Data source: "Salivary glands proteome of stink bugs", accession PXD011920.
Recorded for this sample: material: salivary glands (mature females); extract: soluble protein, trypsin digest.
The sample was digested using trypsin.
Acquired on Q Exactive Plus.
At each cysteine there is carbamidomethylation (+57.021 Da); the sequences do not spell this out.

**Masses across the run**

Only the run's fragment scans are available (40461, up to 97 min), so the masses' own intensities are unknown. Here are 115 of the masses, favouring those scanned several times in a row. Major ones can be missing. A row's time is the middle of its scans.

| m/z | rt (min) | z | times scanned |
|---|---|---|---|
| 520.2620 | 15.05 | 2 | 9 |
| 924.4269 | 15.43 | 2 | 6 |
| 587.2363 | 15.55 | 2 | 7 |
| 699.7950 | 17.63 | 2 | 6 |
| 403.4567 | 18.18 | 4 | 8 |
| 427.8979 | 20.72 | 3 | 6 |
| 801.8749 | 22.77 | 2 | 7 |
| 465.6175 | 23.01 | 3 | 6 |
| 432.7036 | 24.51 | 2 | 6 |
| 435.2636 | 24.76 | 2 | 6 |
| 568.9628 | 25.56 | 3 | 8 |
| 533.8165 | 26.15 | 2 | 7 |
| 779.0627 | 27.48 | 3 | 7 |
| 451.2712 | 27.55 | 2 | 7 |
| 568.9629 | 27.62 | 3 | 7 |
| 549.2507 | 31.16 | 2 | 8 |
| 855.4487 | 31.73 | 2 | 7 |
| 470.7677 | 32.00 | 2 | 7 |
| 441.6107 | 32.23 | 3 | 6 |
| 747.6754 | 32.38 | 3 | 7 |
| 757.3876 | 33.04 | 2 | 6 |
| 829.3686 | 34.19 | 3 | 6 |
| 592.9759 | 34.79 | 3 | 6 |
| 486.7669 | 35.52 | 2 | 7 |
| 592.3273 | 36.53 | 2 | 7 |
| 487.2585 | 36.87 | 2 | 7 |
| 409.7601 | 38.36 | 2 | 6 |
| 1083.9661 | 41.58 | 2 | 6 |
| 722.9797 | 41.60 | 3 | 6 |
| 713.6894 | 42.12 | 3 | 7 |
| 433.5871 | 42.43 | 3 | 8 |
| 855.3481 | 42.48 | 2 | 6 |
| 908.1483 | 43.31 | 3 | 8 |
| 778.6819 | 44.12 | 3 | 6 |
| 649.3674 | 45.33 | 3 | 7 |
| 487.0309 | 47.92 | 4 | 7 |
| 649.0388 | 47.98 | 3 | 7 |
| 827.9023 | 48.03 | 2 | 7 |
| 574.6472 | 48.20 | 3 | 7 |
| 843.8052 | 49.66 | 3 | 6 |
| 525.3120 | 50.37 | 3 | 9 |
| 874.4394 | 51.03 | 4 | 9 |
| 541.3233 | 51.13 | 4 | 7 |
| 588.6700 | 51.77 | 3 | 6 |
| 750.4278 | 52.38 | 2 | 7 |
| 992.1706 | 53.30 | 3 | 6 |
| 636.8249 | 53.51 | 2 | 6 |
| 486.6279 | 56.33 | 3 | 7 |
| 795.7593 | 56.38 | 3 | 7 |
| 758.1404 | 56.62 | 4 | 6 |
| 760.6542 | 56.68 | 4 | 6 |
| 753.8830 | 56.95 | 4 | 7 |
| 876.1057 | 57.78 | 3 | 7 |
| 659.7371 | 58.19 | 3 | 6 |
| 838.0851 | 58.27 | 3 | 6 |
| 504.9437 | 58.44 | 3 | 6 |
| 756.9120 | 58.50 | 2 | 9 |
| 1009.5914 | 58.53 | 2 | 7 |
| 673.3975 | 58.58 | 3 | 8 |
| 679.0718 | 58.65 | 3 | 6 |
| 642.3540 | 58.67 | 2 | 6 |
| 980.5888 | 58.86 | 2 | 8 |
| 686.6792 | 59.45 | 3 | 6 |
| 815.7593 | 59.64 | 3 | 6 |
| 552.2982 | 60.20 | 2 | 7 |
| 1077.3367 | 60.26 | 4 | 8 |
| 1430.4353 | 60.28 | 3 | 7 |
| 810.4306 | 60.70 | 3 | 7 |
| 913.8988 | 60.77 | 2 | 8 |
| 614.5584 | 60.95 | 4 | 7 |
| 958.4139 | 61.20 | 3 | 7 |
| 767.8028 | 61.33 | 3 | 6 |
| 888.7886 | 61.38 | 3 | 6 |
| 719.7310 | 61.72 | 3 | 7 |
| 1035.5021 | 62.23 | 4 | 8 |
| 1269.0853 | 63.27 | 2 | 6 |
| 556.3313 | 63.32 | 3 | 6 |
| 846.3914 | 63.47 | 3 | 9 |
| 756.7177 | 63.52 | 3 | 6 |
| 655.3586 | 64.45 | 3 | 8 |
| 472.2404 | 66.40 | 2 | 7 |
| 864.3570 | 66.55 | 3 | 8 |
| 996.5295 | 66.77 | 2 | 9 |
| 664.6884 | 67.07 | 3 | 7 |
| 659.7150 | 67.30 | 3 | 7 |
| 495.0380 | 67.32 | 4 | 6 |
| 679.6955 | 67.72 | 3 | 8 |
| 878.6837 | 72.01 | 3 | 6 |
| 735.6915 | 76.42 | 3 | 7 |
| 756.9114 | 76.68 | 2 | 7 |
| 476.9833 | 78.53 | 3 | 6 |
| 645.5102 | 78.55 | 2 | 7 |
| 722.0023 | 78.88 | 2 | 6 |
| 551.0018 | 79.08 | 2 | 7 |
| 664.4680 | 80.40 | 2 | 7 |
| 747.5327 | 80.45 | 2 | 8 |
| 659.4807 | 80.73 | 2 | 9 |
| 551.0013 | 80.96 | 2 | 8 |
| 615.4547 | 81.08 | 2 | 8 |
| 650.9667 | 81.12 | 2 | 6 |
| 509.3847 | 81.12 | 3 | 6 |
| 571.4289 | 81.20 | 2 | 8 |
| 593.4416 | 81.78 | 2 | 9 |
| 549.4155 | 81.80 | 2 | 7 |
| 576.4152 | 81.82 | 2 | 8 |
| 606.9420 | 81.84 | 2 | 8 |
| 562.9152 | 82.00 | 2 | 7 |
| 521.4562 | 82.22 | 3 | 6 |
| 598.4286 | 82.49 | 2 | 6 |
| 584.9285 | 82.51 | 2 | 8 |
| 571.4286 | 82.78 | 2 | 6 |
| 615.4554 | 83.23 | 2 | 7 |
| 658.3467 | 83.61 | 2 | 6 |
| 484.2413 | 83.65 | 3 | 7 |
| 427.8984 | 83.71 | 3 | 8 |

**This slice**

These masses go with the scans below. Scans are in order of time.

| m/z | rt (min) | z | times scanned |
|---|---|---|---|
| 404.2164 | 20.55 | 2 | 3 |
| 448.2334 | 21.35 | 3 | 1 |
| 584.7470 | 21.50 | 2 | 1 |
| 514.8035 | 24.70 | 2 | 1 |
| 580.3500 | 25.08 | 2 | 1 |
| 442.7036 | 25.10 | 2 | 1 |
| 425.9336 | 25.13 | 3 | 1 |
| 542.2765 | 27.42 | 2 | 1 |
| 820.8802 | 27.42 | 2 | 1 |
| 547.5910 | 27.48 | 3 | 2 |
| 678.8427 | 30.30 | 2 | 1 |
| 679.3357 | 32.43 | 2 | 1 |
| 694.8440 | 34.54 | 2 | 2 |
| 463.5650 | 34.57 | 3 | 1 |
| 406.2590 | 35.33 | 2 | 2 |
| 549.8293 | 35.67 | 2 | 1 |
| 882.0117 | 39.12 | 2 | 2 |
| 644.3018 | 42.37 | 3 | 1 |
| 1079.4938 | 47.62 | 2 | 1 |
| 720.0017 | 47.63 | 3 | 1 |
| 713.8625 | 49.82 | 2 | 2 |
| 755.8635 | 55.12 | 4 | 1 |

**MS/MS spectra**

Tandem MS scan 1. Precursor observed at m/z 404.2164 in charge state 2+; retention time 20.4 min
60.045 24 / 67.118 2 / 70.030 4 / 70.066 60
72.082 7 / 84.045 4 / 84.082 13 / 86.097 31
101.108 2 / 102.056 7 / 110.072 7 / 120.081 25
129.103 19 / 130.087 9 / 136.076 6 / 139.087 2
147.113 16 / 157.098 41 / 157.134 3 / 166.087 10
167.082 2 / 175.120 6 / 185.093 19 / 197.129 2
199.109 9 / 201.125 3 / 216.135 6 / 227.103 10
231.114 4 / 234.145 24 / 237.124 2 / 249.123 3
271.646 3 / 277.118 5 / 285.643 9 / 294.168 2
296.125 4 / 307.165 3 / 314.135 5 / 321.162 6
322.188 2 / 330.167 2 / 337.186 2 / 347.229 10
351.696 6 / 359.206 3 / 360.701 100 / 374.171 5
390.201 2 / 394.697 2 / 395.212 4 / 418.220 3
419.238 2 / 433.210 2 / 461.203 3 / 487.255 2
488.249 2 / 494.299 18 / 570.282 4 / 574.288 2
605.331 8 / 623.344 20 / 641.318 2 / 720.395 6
Top hit: SPEFLSK
Match confidence: confident, 99%
Identified fragments:
60.045 a1
70.066 imm. P
84.045 imm. E-H2O
84.082 imm. K-NH3
86.097 imm. L/I
101.108 imm. K
102.056 imm. E
120.081 imm. F
129.103 y1-H2O
130.087 y1-NH3
147.113 y1
157.098 a2
167.082 b2-H2O
185.093 b2
199.109 int PE-CO
201.125 int LS
216.135 y2-H2O
227.103 int PE
234.145 y2
249.123 int EF-CO
277.118 int EF
296.125 b3-H2O
314.135 b3
347.229 y3
351.696 y6-H2O^2
360.701 y6^2
374.171 int PEF
390.201 int EFL
395.212 precursor-H2O^2
433.210 a4
461.203 b4
487.255 int PEFL
494.299 y4
574.288 b5
605.331 y5-H2O
623.344 y5
720.395 y6

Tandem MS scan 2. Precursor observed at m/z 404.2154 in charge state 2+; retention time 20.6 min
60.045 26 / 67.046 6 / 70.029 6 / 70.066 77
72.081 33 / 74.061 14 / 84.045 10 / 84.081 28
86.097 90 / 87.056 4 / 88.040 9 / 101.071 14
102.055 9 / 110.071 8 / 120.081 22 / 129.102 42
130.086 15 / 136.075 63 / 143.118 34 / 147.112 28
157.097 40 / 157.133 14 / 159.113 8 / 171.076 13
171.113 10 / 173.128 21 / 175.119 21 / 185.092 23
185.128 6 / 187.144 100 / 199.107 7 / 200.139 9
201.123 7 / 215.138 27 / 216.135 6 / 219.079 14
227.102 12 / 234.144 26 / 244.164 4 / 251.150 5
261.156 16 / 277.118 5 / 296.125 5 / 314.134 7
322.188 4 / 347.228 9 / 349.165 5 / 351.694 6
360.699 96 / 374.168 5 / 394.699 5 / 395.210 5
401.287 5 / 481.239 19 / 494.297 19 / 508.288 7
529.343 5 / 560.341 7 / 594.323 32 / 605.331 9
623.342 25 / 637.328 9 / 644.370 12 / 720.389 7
The same precursor as scan 1 and at about the same time. Recurring here: that scan's b3, y1, y2, y3, y4, y5, y6 and y6^2.
Top hit: SPEFLSK
Match confidence: confident, 99%
Identified fragments:
60.045 a1
70.066 imm. P
84.045 imm. E-H2O
84.081 imm. K-NH3
86.097 imm. L/I
102.055 imm. E
120.081 imm. F
129.102 y1-H2O
130.086 y1-NH3
147.112 y1
157.097 a2
173.128 int LS-CO
185.092 b2
199.107 int PE-CO
201.123 int LS
216.135 y2-H2O
227.102 int PE
234.144 y2
277.118 int EF
296.125 b3-H2O
314.134 b3
347.228 y3
351.694 y6-H2O^2
360.699 y6^2
374.168 int PEF
395.210 precursor-H2O^2
494.297 y4
605.331 y5-H2O
623.342 y5
720.389 y6

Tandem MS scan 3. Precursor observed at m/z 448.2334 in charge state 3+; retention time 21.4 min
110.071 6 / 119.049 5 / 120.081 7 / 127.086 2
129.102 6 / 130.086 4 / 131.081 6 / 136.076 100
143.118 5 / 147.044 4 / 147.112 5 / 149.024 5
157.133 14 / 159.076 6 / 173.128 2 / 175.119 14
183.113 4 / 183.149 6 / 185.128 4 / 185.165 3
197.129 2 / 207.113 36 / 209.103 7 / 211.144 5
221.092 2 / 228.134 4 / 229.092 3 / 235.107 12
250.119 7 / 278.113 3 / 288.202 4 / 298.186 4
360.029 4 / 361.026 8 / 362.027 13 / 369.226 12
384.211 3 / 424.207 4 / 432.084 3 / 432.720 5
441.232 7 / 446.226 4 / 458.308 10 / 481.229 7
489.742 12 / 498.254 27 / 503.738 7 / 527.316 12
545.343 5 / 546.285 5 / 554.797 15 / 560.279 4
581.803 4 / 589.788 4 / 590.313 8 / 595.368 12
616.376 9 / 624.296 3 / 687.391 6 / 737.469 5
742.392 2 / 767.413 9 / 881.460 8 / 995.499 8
Top hit: YAINNGDHGIIR
Match confidence: confident, 99%
Identified fragments:
110.071 imm. H
136.076 imm. Y
157.133 int AI-CO
175.119 y1
185.128 int AI
207.113 a2
228.134 int IN
229.092 int NN
235.107 b2
288.202 y2
298.186 y5^2
384.211 y7^2
432.720 y8-NH3^2
441.232 y8^2
458.308 y4
489.742 y9-NH3^2
498.254 y9^2
546.285 y10-NH3^2
554.797 y10^2
581.803 y11-NH3^2
590.313 y11^2
595.368 y5
767.413 y7
881.460 y8
995.499 y9

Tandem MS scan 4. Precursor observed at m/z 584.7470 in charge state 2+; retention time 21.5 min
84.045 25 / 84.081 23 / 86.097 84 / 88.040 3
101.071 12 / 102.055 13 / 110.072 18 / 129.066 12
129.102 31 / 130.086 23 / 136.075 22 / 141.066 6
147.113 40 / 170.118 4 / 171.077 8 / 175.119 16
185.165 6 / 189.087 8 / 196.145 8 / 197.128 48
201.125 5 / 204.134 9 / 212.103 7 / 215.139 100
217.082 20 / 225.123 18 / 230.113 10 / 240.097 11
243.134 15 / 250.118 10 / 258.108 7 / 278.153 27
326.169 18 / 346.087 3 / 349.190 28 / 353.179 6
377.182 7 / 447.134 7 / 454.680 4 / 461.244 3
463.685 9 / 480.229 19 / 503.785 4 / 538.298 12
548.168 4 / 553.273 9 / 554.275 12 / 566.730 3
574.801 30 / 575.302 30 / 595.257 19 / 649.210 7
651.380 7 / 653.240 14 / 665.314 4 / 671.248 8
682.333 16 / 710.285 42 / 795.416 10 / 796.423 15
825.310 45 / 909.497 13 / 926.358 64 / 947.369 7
Top hit: ELTDDDMAMK
Match confidence: confident, 99%
Identified fragments:
84.045 imm. E-H2O
84.081 imm. K-NH3
86.097 imm. L/I
88.040 imm. D
102.055 a1
129.102 y1-H2O
130.086 y1-NH3
147.113 y1
189.087 int TD-CO
215.139 a2
217.082 int TD
225.123 b2-H2O
243.134 b2
278.153 y2
326.169 b3-H2O
346.087 int DDD
349.190 y3
447.134 int TDDD
454.680 y8-H2O^2
463.685 y8^2
480.229 y4
595.257 y5
671.248 b6-H2O
710.285 y6
825.310 y7
926.358 y8

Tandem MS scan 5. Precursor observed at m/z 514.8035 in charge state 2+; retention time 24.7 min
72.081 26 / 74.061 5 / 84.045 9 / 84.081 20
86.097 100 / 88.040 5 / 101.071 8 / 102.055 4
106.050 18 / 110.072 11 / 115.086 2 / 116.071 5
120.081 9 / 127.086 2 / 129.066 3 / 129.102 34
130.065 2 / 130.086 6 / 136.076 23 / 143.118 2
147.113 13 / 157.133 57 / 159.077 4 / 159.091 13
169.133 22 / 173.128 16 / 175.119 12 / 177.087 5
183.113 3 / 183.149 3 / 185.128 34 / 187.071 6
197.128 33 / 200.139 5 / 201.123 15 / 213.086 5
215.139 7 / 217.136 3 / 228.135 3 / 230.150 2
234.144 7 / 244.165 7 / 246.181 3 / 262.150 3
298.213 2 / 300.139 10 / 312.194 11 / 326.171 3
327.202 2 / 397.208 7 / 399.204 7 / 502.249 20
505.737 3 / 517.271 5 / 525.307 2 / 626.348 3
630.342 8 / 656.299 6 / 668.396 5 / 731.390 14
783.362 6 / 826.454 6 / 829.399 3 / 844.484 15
Top hit: no reliable match

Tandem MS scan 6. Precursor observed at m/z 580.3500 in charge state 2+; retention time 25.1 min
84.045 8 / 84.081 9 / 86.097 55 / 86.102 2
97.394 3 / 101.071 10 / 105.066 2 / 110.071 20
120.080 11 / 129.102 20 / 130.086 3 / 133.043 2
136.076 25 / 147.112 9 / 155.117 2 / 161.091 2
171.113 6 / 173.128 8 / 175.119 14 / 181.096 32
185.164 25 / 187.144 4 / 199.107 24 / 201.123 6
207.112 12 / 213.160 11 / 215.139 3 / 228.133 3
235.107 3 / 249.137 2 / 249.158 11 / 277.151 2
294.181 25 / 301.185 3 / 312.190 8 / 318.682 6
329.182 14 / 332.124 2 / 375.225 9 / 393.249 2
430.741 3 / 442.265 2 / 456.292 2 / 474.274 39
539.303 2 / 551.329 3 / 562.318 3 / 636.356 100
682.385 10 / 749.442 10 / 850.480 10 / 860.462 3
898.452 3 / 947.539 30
Top hit: VLPTIPVQHR
Match confidence: confident, 99%
Identified fragments:
84.045 imm. Q-NH3
86.097 imm. L/I
101.071 imm. Q
110.071 imm. H
171.113 int PT-CO
175.119 y1
181.096 int PT-H2O
185.164 a2
187.144 int TI-CO
199.107 int PT
213.160 b2
215.139 int TI
228.133 int VQ
294.181 int LPT-H2O
312.190 int LPT
318.682 y5^2
375.225 y6^2
393.249 b4-H2O
474.274 y8^2
539.303 y4
636.356 y5
749.442 y6
947.539 y8

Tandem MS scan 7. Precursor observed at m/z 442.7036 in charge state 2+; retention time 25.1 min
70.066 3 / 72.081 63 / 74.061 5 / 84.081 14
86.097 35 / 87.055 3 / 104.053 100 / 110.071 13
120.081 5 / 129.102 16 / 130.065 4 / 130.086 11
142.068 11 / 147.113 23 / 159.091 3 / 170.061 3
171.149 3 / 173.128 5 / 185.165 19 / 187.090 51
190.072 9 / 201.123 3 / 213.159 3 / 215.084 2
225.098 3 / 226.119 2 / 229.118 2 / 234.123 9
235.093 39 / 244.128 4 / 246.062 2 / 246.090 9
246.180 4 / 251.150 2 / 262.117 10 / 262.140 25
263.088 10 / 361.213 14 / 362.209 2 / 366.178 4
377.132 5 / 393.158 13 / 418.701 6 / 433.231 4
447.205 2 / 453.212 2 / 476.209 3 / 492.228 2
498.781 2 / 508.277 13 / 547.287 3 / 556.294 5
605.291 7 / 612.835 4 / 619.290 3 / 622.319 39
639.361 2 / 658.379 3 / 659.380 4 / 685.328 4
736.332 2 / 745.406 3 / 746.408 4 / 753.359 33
Top hit: MMNFVDK
Match confidence: confident, 99%
Identified fragments:
72.081 imm. V
84.081 imm. K-NH3
87.055 imm. N
104.053 imm. M
120.081 imm. F
129.102 y1-H2O
130.086 y1-NH3
147.113 y1
234.123 int NF-CO
235.093 a2
244.128 y2-H2O
246.090 int MN
262.117 int NF
262.140 y2
263.088 b2
377.132 b3
393.158 int MNF
492.228 int MNFV
508.277 y4
605.291 y5-NH3
622.319 y5
736.332 y6-NH3
753.359 y6

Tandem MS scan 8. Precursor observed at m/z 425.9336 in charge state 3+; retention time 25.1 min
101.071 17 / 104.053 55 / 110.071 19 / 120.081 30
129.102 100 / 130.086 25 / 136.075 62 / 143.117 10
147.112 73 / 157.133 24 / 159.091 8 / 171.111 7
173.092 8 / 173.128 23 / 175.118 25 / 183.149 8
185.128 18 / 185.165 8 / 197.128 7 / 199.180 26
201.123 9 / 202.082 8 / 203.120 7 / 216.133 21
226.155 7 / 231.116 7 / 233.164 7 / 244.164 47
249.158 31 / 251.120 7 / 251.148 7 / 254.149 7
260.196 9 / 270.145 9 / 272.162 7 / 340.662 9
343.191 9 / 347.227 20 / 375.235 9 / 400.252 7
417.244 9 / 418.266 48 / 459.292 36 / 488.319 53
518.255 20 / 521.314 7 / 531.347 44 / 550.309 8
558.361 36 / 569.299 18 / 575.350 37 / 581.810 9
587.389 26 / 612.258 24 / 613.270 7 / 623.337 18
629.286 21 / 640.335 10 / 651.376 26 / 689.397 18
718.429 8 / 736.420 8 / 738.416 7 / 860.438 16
Top hit: KFIVVMVSKPK
Match confidence: confident, 99%
Identified fragments:
104.053 imm. M
120.081 imm. F
129.102 y1-H2O
130.086 y1-NH3
147.112 y1
226.155 y2-H2O
244.164 y2
400.252 b7-H2O^2
459.292 y4
488.319 b4
558.361 y5
587.389 b5
689.397 y6
718.429 b6
Another precursor seems to contribute: KEENQLIASLK (3+), giving y2 260.196, y3 347.227, y4 418.266, y5 531.347, b5 629.286

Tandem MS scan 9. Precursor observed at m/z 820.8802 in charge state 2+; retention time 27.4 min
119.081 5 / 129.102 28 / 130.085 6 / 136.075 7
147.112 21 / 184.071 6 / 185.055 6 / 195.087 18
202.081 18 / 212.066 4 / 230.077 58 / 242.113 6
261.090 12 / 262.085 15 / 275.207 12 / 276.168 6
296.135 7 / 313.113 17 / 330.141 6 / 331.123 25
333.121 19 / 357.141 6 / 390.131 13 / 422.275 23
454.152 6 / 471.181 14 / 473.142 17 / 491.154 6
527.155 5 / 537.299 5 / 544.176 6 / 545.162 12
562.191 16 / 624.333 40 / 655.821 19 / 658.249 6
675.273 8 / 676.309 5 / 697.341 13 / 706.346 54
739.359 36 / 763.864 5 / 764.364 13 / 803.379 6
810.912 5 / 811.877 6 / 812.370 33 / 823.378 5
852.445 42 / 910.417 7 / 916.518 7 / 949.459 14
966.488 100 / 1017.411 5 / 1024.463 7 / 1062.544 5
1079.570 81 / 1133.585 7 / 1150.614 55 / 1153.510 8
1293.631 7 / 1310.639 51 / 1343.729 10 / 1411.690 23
Top hit: NDTCALNLDSDFKK
Match confidence: confident, 99%
Identified fragments:
129.102 y1-H2O
130.085 y1-NH3
147.112 y1
202.081 a2
212.066 b2-H2O
230.077 b2
262.085 int TC
275.207 y2
276.168 int FK
313.113 b3-H2O
331.123 b3
333.121 int TCA
422.275 y3
473.142 b4-H2O
491.154 b4
537.299 y4
544.176 b5-H2O
545.162 b5-NH3
562.191 b5
624.333 y5
655.821 y11^2
658.249 b6-NH3
675.273 b6
697.341 y12-H2O^2
706.346 y12^2
739.359 y6
763.864 y13^2
811.877 precursor-H2O^2
812.370 precursor-NH3^2
852.445 y7
949.459 y8-NH3
966.488 y8
1062.544 y9-NH3
1079.570 y9
1133.585 y10-NH3
1150.614 y10
1310.639 y11
1411.690 y12

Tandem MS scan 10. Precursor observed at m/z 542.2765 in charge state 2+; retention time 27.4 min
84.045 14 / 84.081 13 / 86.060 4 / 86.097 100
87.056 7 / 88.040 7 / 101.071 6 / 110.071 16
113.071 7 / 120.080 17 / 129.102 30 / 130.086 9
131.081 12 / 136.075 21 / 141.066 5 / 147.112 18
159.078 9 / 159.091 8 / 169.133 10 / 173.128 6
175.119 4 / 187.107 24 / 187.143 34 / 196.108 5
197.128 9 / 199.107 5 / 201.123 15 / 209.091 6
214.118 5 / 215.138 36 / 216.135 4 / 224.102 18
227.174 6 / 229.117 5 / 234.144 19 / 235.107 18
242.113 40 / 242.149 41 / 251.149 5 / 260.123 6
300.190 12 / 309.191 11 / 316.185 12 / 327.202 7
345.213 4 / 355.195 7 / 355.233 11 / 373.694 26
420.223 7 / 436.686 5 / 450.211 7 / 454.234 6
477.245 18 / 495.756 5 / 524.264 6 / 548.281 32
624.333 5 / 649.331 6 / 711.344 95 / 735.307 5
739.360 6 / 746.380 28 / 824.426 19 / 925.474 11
Top hit: GTTIYAGWSK
Match confidence: confident, 99%
Identified fragments:
84.081 imm. K-NH3
86.097 imm. L/I
129.102 y1-H2O
130.086 y1-NH3
131.081 a2
136.075 imm. Y
141.066 b2-H2O
147.112 y1
159.078 b2
159.091 imm. W
187.143 int TI-CO
197.128 int TI-H2O
215.138 int TI
216.135 y2-H2O
234.144 y2
235.107 int YA
242.113 b3-H2O
260.123 b3
316.185 int TTI
355.195 b4-H2O
420.223 y3
454.234 y8-H2O^2
477.245 y4
548.281 y5
711.344 y6
824.426 y7
925.474 y8

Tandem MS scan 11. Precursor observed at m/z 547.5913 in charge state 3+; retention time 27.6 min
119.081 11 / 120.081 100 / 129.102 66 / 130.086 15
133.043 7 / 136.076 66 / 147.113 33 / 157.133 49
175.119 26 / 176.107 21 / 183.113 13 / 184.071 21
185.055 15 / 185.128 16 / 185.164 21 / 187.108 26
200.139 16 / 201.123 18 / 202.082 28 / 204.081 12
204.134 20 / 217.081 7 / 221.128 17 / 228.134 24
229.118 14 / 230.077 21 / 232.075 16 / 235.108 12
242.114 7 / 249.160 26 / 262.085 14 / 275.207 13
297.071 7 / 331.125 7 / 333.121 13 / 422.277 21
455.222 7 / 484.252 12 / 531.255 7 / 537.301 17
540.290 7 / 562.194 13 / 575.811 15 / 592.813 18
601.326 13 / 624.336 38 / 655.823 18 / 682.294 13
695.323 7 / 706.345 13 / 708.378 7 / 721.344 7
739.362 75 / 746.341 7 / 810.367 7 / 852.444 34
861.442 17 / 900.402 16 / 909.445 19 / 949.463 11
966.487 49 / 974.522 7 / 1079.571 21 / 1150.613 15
The same neutral mass as scan 9, in a different charge state and at about the same time. Shared peaks include that scan's y5, y6, y7, y8, y9, y10, y11^2 and y12^2.
Top hit: NDTCALNLDSDFKK
Match confidence: confident, 99%
Identified fragments:
120.081 imm. F
129.102 y1-H2O
130.086 y1-NH3
133.043 imm. C(cam)
147.113 y1
157.133 int AL-CO
185.128 int AL
200.139 int LN-CO
201.123 int LD-CO
202.082 a2
204.081 int CA-CO
217.081 int DT
228.134 int LN
229.118 int LD
230.077 b2
232.075 int CA
262.085 int TC
275.207 y2
331.125 b3
333.121 int TCA
422.277 y3
537.301 y4
540.290 y9^2
562.194 b5
575.811 y10^2
624.336 y5
655.823 y11^2
706.345 y12^2
721.344 y6-H2O
739.362 y6
852.444 y7
949.463 y8-NH3
966.487 y8
1079.571 y9
1150.613 y10

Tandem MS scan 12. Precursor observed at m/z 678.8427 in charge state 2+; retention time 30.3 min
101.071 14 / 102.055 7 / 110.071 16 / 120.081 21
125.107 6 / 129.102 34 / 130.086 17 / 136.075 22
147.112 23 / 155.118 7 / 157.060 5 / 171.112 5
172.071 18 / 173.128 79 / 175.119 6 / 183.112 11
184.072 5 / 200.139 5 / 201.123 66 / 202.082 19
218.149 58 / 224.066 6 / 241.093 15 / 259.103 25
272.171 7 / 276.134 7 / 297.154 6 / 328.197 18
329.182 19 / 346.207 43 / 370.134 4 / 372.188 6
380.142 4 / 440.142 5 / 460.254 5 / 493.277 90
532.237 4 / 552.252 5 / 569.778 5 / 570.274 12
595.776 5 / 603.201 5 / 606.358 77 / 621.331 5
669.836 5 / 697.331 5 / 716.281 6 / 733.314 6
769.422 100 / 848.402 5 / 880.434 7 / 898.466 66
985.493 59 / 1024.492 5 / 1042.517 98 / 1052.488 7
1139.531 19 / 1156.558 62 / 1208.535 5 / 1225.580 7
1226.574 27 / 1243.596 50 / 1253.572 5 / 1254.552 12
Top hit: LSNGSEYLFQAK
Match confidence: confident, 99%
Identified fragments:
101.071 imm. Q
102.055 imm. E
120.081 imm. F
129.102 y1-H2O
130.086 y1-NH3
136.075 imm. Y
147.112 y1
172.071 int NG
173.128 a2
183.112 b2-H2O
184.072 int SN-H2O
200.139 y2-H2O
201.123 b2
202.082 int SN
218.149 y2
241.093 int SNG-H2O
259.103 int SNG
276.134 int FQ
297.154 b3-H2O
328.197 y3-H2O
329.182 y3-NH3
346.207 y3
372.188 b4
380.142 int SEY
460.254 int LFQA
493.277 y4
569.778 y10-H2O^2
570.274 y10-NH3^2
606.358 y5
669.836 precursor-H2O^2
733.314 b7-H2O
769.422 y6
898.466 y7
985.493 y8
1042.517 y9
1139.531 b10
1156.558 y10
1225.580 y11-H2O
1226.574 y11-NH3
1243.596 y11

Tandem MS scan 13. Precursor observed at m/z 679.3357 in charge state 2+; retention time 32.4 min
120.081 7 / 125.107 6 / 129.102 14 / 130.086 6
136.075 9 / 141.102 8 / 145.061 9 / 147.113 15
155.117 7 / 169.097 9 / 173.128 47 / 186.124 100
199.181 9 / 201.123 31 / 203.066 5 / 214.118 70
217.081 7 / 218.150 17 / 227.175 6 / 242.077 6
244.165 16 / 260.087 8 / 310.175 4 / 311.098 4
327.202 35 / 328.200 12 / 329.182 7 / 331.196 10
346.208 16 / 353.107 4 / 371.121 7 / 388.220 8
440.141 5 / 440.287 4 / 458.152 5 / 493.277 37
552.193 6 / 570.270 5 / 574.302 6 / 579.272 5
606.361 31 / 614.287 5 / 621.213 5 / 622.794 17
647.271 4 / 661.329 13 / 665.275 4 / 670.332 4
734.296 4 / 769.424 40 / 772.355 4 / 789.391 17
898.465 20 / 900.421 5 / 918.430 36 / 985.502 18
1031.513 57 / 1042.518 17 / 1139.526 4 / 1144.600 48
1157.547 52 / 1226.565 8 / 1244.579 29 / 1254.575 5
Compared with scan 12, the neutral mass is about 0.99 Da heavier. Recurring here: scan 12's y2, y3, y4, y5, y6, y7, y8 and y9. Moved by the same mass: that scan's y10 to 1157.547, y11 to 1244.579.
Top hit: LSN[+0.9840]GSEYLFQAK
Match confidence: confident, 99%
Identified fragments:
120.081 imm. F
129.102 y1-H2O
130.086 y1-NH3
136.075 imm. Y
145.061 int GS
147.113 y1
173.128 a2
201.123 b2
203.066 int SN[+0.9840]
217.081 int SE
218.150 y2
242.077 int SN[+0.9840]G-H2O
260.087 int SN[+0.9840]G
328.200 y3-H2O
329.182 y3-NH3
346.208 y3
493.277 y4
570.270 y10-H2O^2
579.272 y10^2
606.361 y5
622.794 y11^2
670.332 precursor-H2O^2
734.296 b7-H2O
769.424 y6
898.465 y7
985.502 y8
1042.518 y9
1139.526 y10-H2O
1157.547 y10
1226.565 y11-H2O
1244.579 y11

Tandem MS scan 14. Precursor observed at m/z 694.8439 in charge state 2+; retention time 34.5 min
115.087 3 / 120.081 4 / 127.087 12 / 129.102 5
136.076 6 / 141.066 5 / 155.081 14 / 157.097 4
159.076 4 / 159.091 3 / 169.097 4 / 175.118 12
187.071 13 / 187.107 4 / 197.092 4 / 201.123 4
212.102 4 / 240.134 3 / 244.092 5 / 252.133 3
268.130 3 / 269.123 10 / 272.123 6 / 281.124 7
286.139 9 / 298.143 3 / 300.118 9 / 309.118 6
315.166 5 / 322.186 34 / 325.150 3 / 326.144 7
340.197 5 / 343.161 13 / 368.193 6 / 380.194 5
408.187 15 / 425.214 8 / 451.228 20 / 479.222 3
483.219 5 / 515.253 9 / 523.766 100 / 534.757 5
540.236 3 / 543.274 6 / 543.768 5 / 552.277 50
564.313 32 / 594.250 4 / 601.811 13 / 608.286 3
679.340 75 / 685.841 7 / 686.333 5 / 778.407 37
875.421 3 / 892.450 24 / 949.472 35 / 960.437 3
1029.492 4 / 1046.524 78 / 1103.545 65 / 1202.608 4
Top hit: ADVGPGNVDLEFR
Match confidence: confident, 99%
Identified fragments:
120.081 imm. F
127.087 int GP-CO
129.102 int VG-CO
155.081 int GP
157.097 int VG
159.076 a2
175.118 y1
187.071 b2
212.102 int GPG
268.130 b3-H2O
269.123 int PGN
272.123 int DVG
286.139 b3
315.166 a4
322.186 y2
325.150 b4-H2O
326.144 int GPGN
343.161 b4
368.193 int PGNV
451.228 y3
479.222 b6-H2O
483.219 int PGNVD
515.253 y9-NH3^2
523.766 y9^2
543.274 y10-H2O^2
543.768 y10-NH3^2
552.277 y10^2
564.313 y4
594.250 b7-NH3
601.811 y11^2
679.340 y5
685.841 precursor-H2O^2
686.333 precursor-NH3^2
778.407 y6
875.421 y7-NH3
892.450 y7
949.472 y8
1029.492 y9-NH3
1046.524 y9
1103.545 y10
1202.608 y11

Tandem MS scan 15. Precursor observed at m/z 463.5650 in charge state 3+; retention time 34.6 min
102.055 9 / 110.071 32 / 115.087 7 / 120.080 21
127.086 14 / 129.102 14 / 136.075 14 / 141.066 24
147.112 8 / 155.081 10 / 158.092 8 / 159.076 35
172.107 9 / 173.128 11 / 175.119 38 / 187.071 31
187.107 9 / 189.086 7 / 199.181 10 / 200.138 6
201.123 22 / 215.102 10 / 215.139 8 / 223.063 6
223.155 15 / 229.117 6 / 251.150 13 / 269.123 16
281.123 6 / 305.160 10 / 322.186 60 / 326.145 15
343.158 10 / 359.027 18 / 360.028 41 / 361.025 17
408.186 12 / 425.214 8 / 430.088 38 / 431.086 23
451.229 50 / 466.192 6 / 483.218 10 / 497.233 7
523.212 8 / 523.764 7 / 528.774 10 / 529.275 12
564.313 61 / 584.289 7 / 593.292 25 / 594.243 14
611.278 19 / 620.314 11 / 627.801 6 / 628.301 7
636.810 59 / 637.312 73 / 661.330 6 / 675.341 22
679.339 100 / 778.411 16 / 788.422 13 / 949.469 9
The same neutral mass as scan 14, in a different charge state and at about the same time. The peaks in common include that scan's y1, y2, y3, y4, y5, y6, y8 and y9^2.
Top hit: ADVGPGNVDLEFR
Match confidence: confident, 99%
Identified fragments:
102.055 imm. E
120.080 imm. F
127.086 int GP-CO
155.081 int GP
158.092 y1-NH3
159.076 a2
175.119 y1
187.071 b2
187.107 int DV-CO
201.123 int DL-CO
215.102 int DV
229.117 int DL
269.123 int PGN
305.160 y2-NH3
322.186 y2
326.145 int GPGN
343.158 b4
451.229 y3
483.218 int PGNVD
497.233 b6
523.764 y9^2
564.313 y4
593.292 y11-NH3^2
611.278 b7
661.330 y5-H2O
679.339 y5
778.411 y6
949.469 y8

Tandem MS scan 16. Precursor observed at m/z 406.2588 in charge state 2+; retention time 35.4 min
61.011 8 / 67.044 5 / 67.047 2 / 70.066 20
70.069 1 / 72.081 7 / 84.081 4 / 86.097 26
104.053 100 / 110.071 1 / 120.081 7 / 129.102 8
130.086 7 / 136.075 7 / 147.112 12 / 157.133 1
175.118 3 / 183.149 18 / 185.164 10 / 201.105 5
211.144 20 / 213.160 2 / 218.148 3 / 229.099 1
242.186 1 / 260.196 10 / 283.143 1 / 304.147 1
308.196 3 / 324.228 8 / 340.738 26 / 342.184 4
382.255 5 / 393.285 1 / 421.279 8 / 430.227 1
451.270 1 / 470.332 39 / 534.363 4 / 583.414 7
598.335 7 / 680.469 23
Top hit: not identified

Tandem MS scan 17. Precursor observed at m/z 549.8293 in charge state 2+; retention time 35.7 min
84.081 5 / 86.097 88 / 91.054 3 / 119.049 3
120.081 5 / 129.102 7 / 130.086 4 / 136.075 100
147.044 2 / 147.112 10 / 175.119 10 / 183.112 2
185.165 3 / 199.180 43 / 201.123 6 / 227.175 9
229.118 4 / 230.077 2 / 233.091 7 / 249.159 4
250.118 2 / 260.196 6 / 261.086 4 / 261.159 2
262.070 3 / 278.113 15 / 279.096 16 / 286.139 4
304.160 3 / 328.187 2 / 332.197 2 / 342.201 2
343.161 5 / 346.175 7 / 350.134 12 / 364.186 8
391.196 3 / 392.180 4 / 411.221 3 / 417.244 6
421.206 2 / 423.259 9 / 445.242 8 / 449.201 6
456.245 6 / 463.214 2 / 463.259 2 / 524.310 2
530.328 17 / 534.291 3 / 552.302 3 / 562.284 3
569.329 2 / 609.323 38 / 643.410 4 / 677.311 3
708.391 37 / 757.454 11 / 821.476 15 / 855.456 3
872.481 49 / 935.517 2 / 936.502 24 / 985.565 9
Top hit: IIDNILIER
Match confidence: confident, 99%
Identified fragments:
86.097 imm. L/I
175.119 y1
199.180 a2
227.175 b2
304.160 y2
342.201 b3
343.161 int IDN
417.244 y3
456.245 b4
530.328 y4
552.302 b5-NH3
569.329 b5
643.410 y5
757.454 y6
855.456 y7-NH3
872.481 y7
985.565 y8

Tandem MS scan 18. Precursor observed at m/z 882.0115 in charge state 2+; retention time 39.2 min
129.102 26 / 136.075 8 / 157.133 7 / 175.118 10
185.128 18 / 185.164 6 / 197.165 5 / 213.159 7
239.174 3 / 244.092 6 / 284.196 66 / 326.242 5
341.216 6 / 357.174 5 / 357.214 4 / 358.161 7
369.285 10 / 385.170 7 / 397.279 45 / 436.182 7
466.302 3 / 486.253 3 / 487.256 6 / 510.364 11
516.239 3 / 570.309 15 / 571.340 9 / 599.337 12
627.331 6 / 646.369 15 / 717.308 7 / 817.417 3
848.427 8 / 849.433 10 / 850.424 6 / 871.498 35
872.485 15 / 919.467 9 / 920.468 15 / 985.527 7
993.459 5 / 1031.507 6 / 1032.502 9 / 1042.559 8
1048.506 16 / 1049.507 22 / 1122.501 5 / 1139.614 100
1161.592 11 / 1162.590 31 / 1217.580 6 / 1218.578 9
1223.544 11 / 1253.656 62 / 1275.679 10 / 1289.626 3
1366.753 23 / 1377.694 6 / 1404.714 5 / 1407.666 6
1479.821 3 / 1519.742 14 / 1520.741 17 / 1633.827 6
Top hit: no confident match
Part of the spectrum fits: KLDEIIEASDGIMVAR (2+), giving y1 175.118, b3 357.214, b4 486.253, b5 599.337, y6 646.369, y8 848.427, y9 919.467, y10 1048.506, y11 1161.592

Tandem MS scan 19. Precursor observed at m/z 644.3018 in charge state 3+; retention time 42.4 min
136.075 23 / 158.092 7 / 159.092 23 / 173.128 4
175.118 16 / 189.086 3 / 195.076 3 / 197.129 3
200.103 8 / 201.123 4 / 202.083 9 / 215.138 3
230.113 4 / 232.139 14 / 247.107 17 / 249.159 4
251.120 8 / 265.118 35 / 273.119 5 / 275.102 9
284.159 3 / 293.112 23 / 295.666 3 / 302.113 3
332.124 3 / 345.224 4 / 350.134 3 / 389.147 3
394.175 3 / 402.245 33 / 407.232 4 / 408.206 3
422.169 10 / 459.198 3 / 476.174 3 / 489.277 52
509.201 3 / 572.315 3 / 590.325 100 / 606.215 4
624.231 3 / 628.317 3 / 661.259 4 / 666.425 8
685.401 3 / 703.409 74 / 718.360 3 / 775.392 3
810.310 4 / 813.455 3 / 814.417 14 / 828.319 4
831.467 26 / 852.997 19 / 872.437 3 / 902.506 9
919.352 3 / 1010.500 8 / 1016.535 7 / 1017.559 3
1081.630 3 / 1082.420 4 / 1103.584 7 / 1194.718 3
Top hit: EYFSDWSNAQLTSGIGR
Match confidence: confident, 99%
Identified fragments:
136.075 imm. Y
158.092 y1-NH3
159.092 imm. W
175.118 y1
189.086 int TS
197.129 int LT-H2O
200.103 int AQ
202.083 int SN
215.138 int LT
232.139 y2
265.118 a2
273.119 int SNA
275.102 b2-H2O
293.112 b2
295.666 y6^2
302.113 int DW
332.124 int FSD-H2O
345.224 y3
350.134 int FSD
389.147 int SDW
402.245 y4
407.232 y8-H2O^2
422.169 b3-H2O
459.198 int WSNA
476.174 int SDWS
489.277 y5
509.201 b4-H2O
572.315 y6-H2O
590.325 y6
624.231 b5-H2O
685.401 y7-H2O
703.409 y7
810.310 b6-H2O
813.455 y8-H2O
828.319 b6
831.467 y8
902.506 y9
1082.420 b9-H2O
1103.584 y11

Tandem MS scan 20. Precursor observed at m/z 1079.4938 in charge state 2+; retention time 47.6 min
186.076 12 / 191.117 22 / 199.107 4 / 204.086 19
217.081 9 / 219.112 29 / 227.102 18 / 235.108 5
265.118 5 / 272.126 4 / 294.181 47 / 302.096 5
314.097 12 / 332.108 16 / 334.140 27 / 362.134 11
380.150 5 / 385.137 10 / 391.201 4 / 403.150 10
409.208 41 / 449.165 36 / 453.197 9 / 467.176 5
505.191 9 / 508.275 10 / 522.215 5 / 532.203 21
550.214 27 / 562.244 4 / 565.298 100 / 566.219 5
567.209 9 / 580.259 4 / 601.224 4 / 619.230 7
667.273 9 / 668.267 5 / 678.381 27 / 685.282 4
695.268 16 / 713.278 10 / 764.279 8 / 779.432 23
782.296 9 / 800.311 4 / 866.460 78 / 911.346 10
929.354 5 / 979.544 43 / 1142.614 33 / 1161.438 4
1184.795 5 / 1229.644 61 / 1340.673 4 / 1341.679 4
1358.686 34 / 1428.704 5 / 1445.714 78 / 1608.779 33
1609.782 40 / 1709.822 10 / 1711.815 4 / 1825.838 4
Top hit: FADDTYSESYISTIGVDFK
Match confidence: confident, 99%
Identified fragments:
191.117 a2
217.081 int DT
219.112 b2
265.118 int TY
272.126 int GVD
294.181 y2
302.096 int ADD
314.097 int DDT-H2O
332.108 int DDT
334.140 b3
391.201 y3-H2O
409.208 y3
449.165 b4
467.176 int DTYS
508.275 y4
532.203 b5-H2O
550.214 b5
565.298 y5
678.381 y6
685.282 a6
695.268 b6-H2O
713.278 b6
779.432 y7
782.296 b7-H2O
800.311 b7
866.460 y8
911.346 b8-H2O
929.354 b8
979.544 y9
1142.614 y10
1161.438 b10-H2O
1229.644 y11
1340.673 y12-H2O
1341.679 y12-H2O isotope
1358.686 y12
1445.714 y13
1608.779 y14
1609.782 y14 isotope
1709.822 y15

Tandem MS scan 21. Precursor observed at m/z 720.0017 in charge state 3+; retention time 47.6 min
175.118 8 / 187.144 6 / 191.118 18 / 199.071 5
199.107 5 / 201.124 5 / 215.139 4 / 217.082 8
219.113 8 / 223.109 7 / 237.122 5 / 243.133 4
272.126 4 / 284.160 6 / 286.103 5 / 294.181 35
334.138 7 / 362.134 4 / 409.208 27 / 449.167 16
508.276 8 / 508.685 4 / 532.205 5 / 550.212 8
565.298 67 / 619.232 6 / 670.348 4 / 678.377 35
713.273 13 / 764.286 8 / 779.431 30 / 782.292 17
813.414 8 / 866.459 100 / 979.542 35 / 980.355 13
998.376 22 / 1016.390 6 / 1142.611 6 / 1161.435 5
The same neutral mass as scan 20, at another charge and at about the same time. The peaks in common include that scan's y3, y4, y5, y6, y7, y8, y9 and y10.
Top hit: FADDTYSESYISTIGVDFK
Match confidence: probable, 90%
Next best: FADDTYTDSYISTIGVDFK - unlikely, 5%
More than one peptide fits the precursor and some of the fragments.
Identified fragments for the leading candidate:
187.144 int TI-CO
191.118 a2
199.071 int DT-H2O
201.124 int IS
215.139 int TI
217.082 int DT
219.113 b2
294.181 y2
334.138 b3
409.208 y3
449.167 b4
508.276 y4
532.205 b5-H2O
550.212 b5
565.298 y5
678.377 y6
713.273 b6
779.431 y7
782.292 b7-H2O
866.459 y8
979.542 y9
998.376 b9-H2O
1016.390 b9
1142.611 y10
1161.435 b10-H2O

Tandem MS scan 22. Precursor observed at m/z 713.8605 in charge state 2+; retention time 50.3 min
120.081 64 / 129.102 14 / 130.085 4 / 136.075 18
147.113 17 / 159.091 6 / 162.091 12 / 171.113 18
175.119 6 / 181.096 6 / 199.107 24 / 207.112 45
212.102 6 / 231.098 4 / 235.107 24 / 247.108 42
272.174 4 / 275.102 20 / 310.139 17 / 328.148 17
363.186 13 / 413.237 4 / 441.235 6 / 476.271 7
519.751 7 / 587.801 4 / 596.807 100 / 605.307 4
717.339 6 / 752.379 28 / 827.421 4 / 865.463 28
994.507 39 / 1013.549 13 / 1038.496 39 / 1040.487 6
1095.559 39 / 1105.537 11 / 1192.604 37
Top hit: FSPTELFELTDK
Match confidence: confident, 99%
Identified fragments:
120.081 imm. F
129.102 y1-H2O
130.085 y1-NH3
147.113 y1
171.113 int PT-CO
181.096 int PT-H2O
199.107 int PT
207.112 a2
231.098 int TE
235.107 b2
310.139 int PTE-H2O
328.148 int PTE
363.186 y3
441.235 int PTEL
476.271 y4
587.801 y10-H2O^2
596.807 y10^2
605.307 y5
717.339 int PTELFE
752.379 y6
865.463 y7
994.507 y8
1095.559 y9
1192.604 y10

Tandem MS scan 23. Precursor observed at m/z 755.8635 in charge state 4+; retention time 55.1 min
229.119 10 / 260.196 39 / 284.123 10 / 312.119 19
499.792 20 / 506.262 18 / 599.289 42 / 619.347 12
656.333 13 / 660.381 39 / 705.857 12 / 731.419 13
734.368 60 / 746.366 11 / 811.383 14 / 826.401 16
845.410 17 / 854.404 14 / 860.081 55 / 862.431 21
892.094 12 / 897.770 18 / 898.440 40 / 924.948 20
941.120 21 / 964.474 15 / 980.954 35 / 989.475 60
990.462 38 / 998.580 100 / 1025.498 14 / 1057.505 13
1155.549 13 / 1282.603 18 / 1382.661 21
Top hit: EAEITTLREEMAHQVQEYQDLMDIK
Match confidence: confident, 99%
Identified fragments:
229.119 int DL
260.196 y2
312.119 b3-H2O
506.262 y4
619.347 y5
734.368 y6
746.366 y12-H2O^2
811.383 b14-H2O^2
826.401 y20^3
845.410 y7-NH3
860.081 y21^3
862.431 y7
897.770 y22^3
924.948 y15^2
964.474 y24^3
980.954 y16-NH3^2
989.475 y16^2
1025.498 y8
1155.549 b10-NH3
1282.603 y10

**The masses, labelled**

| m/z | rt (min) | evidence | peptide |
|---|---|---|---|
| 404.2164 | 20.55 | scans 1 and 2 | SPEFLSK |
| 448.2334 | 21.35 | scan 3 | YAINNGDHGIIR |
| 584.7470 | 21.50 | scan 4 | ELTDDDMAMK |
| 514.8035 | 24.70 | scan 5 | unknown |
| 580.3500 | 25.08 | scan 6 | VLPTIPVQHR |
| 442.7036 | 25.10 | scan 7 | MMNFVDK |
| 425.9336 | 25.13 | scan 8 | KFIVVMVSKPK |
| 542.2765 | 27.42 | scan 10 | GTTIYAGWSK |
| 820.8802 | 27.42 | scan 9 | NDTCALNLDSDFKK |
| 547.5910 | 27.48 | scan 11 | NDTCALNLDSDFKK |
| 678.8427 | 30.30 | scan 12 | LSNGSEYLFQAK |
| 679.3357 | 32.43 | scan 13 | LSN[+0.9840]GSEYLFQAK |
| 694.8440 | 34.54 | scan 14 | ADVGPGNVDLEFR |
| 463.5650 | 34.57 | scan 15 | ADVGPGNVDLEFR |
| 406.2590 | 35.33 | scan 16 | unknown |
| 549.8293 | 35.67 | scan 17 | IIDNILIER |
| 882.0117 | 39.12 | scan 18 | unknown |
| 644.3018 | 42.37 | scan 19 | EYFSDWSNAQLTSGIGR |
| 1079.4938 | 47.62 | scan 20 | FADDTYSESYISTIGVDFK |
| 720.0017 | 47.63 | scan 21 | FADDTYSESYISTIGVDFK |
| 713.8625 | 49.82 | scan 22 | FSPTELFELTDK |
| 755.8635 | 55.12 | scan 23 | EAEITTLREEMAHQVQEYQDLMDIK |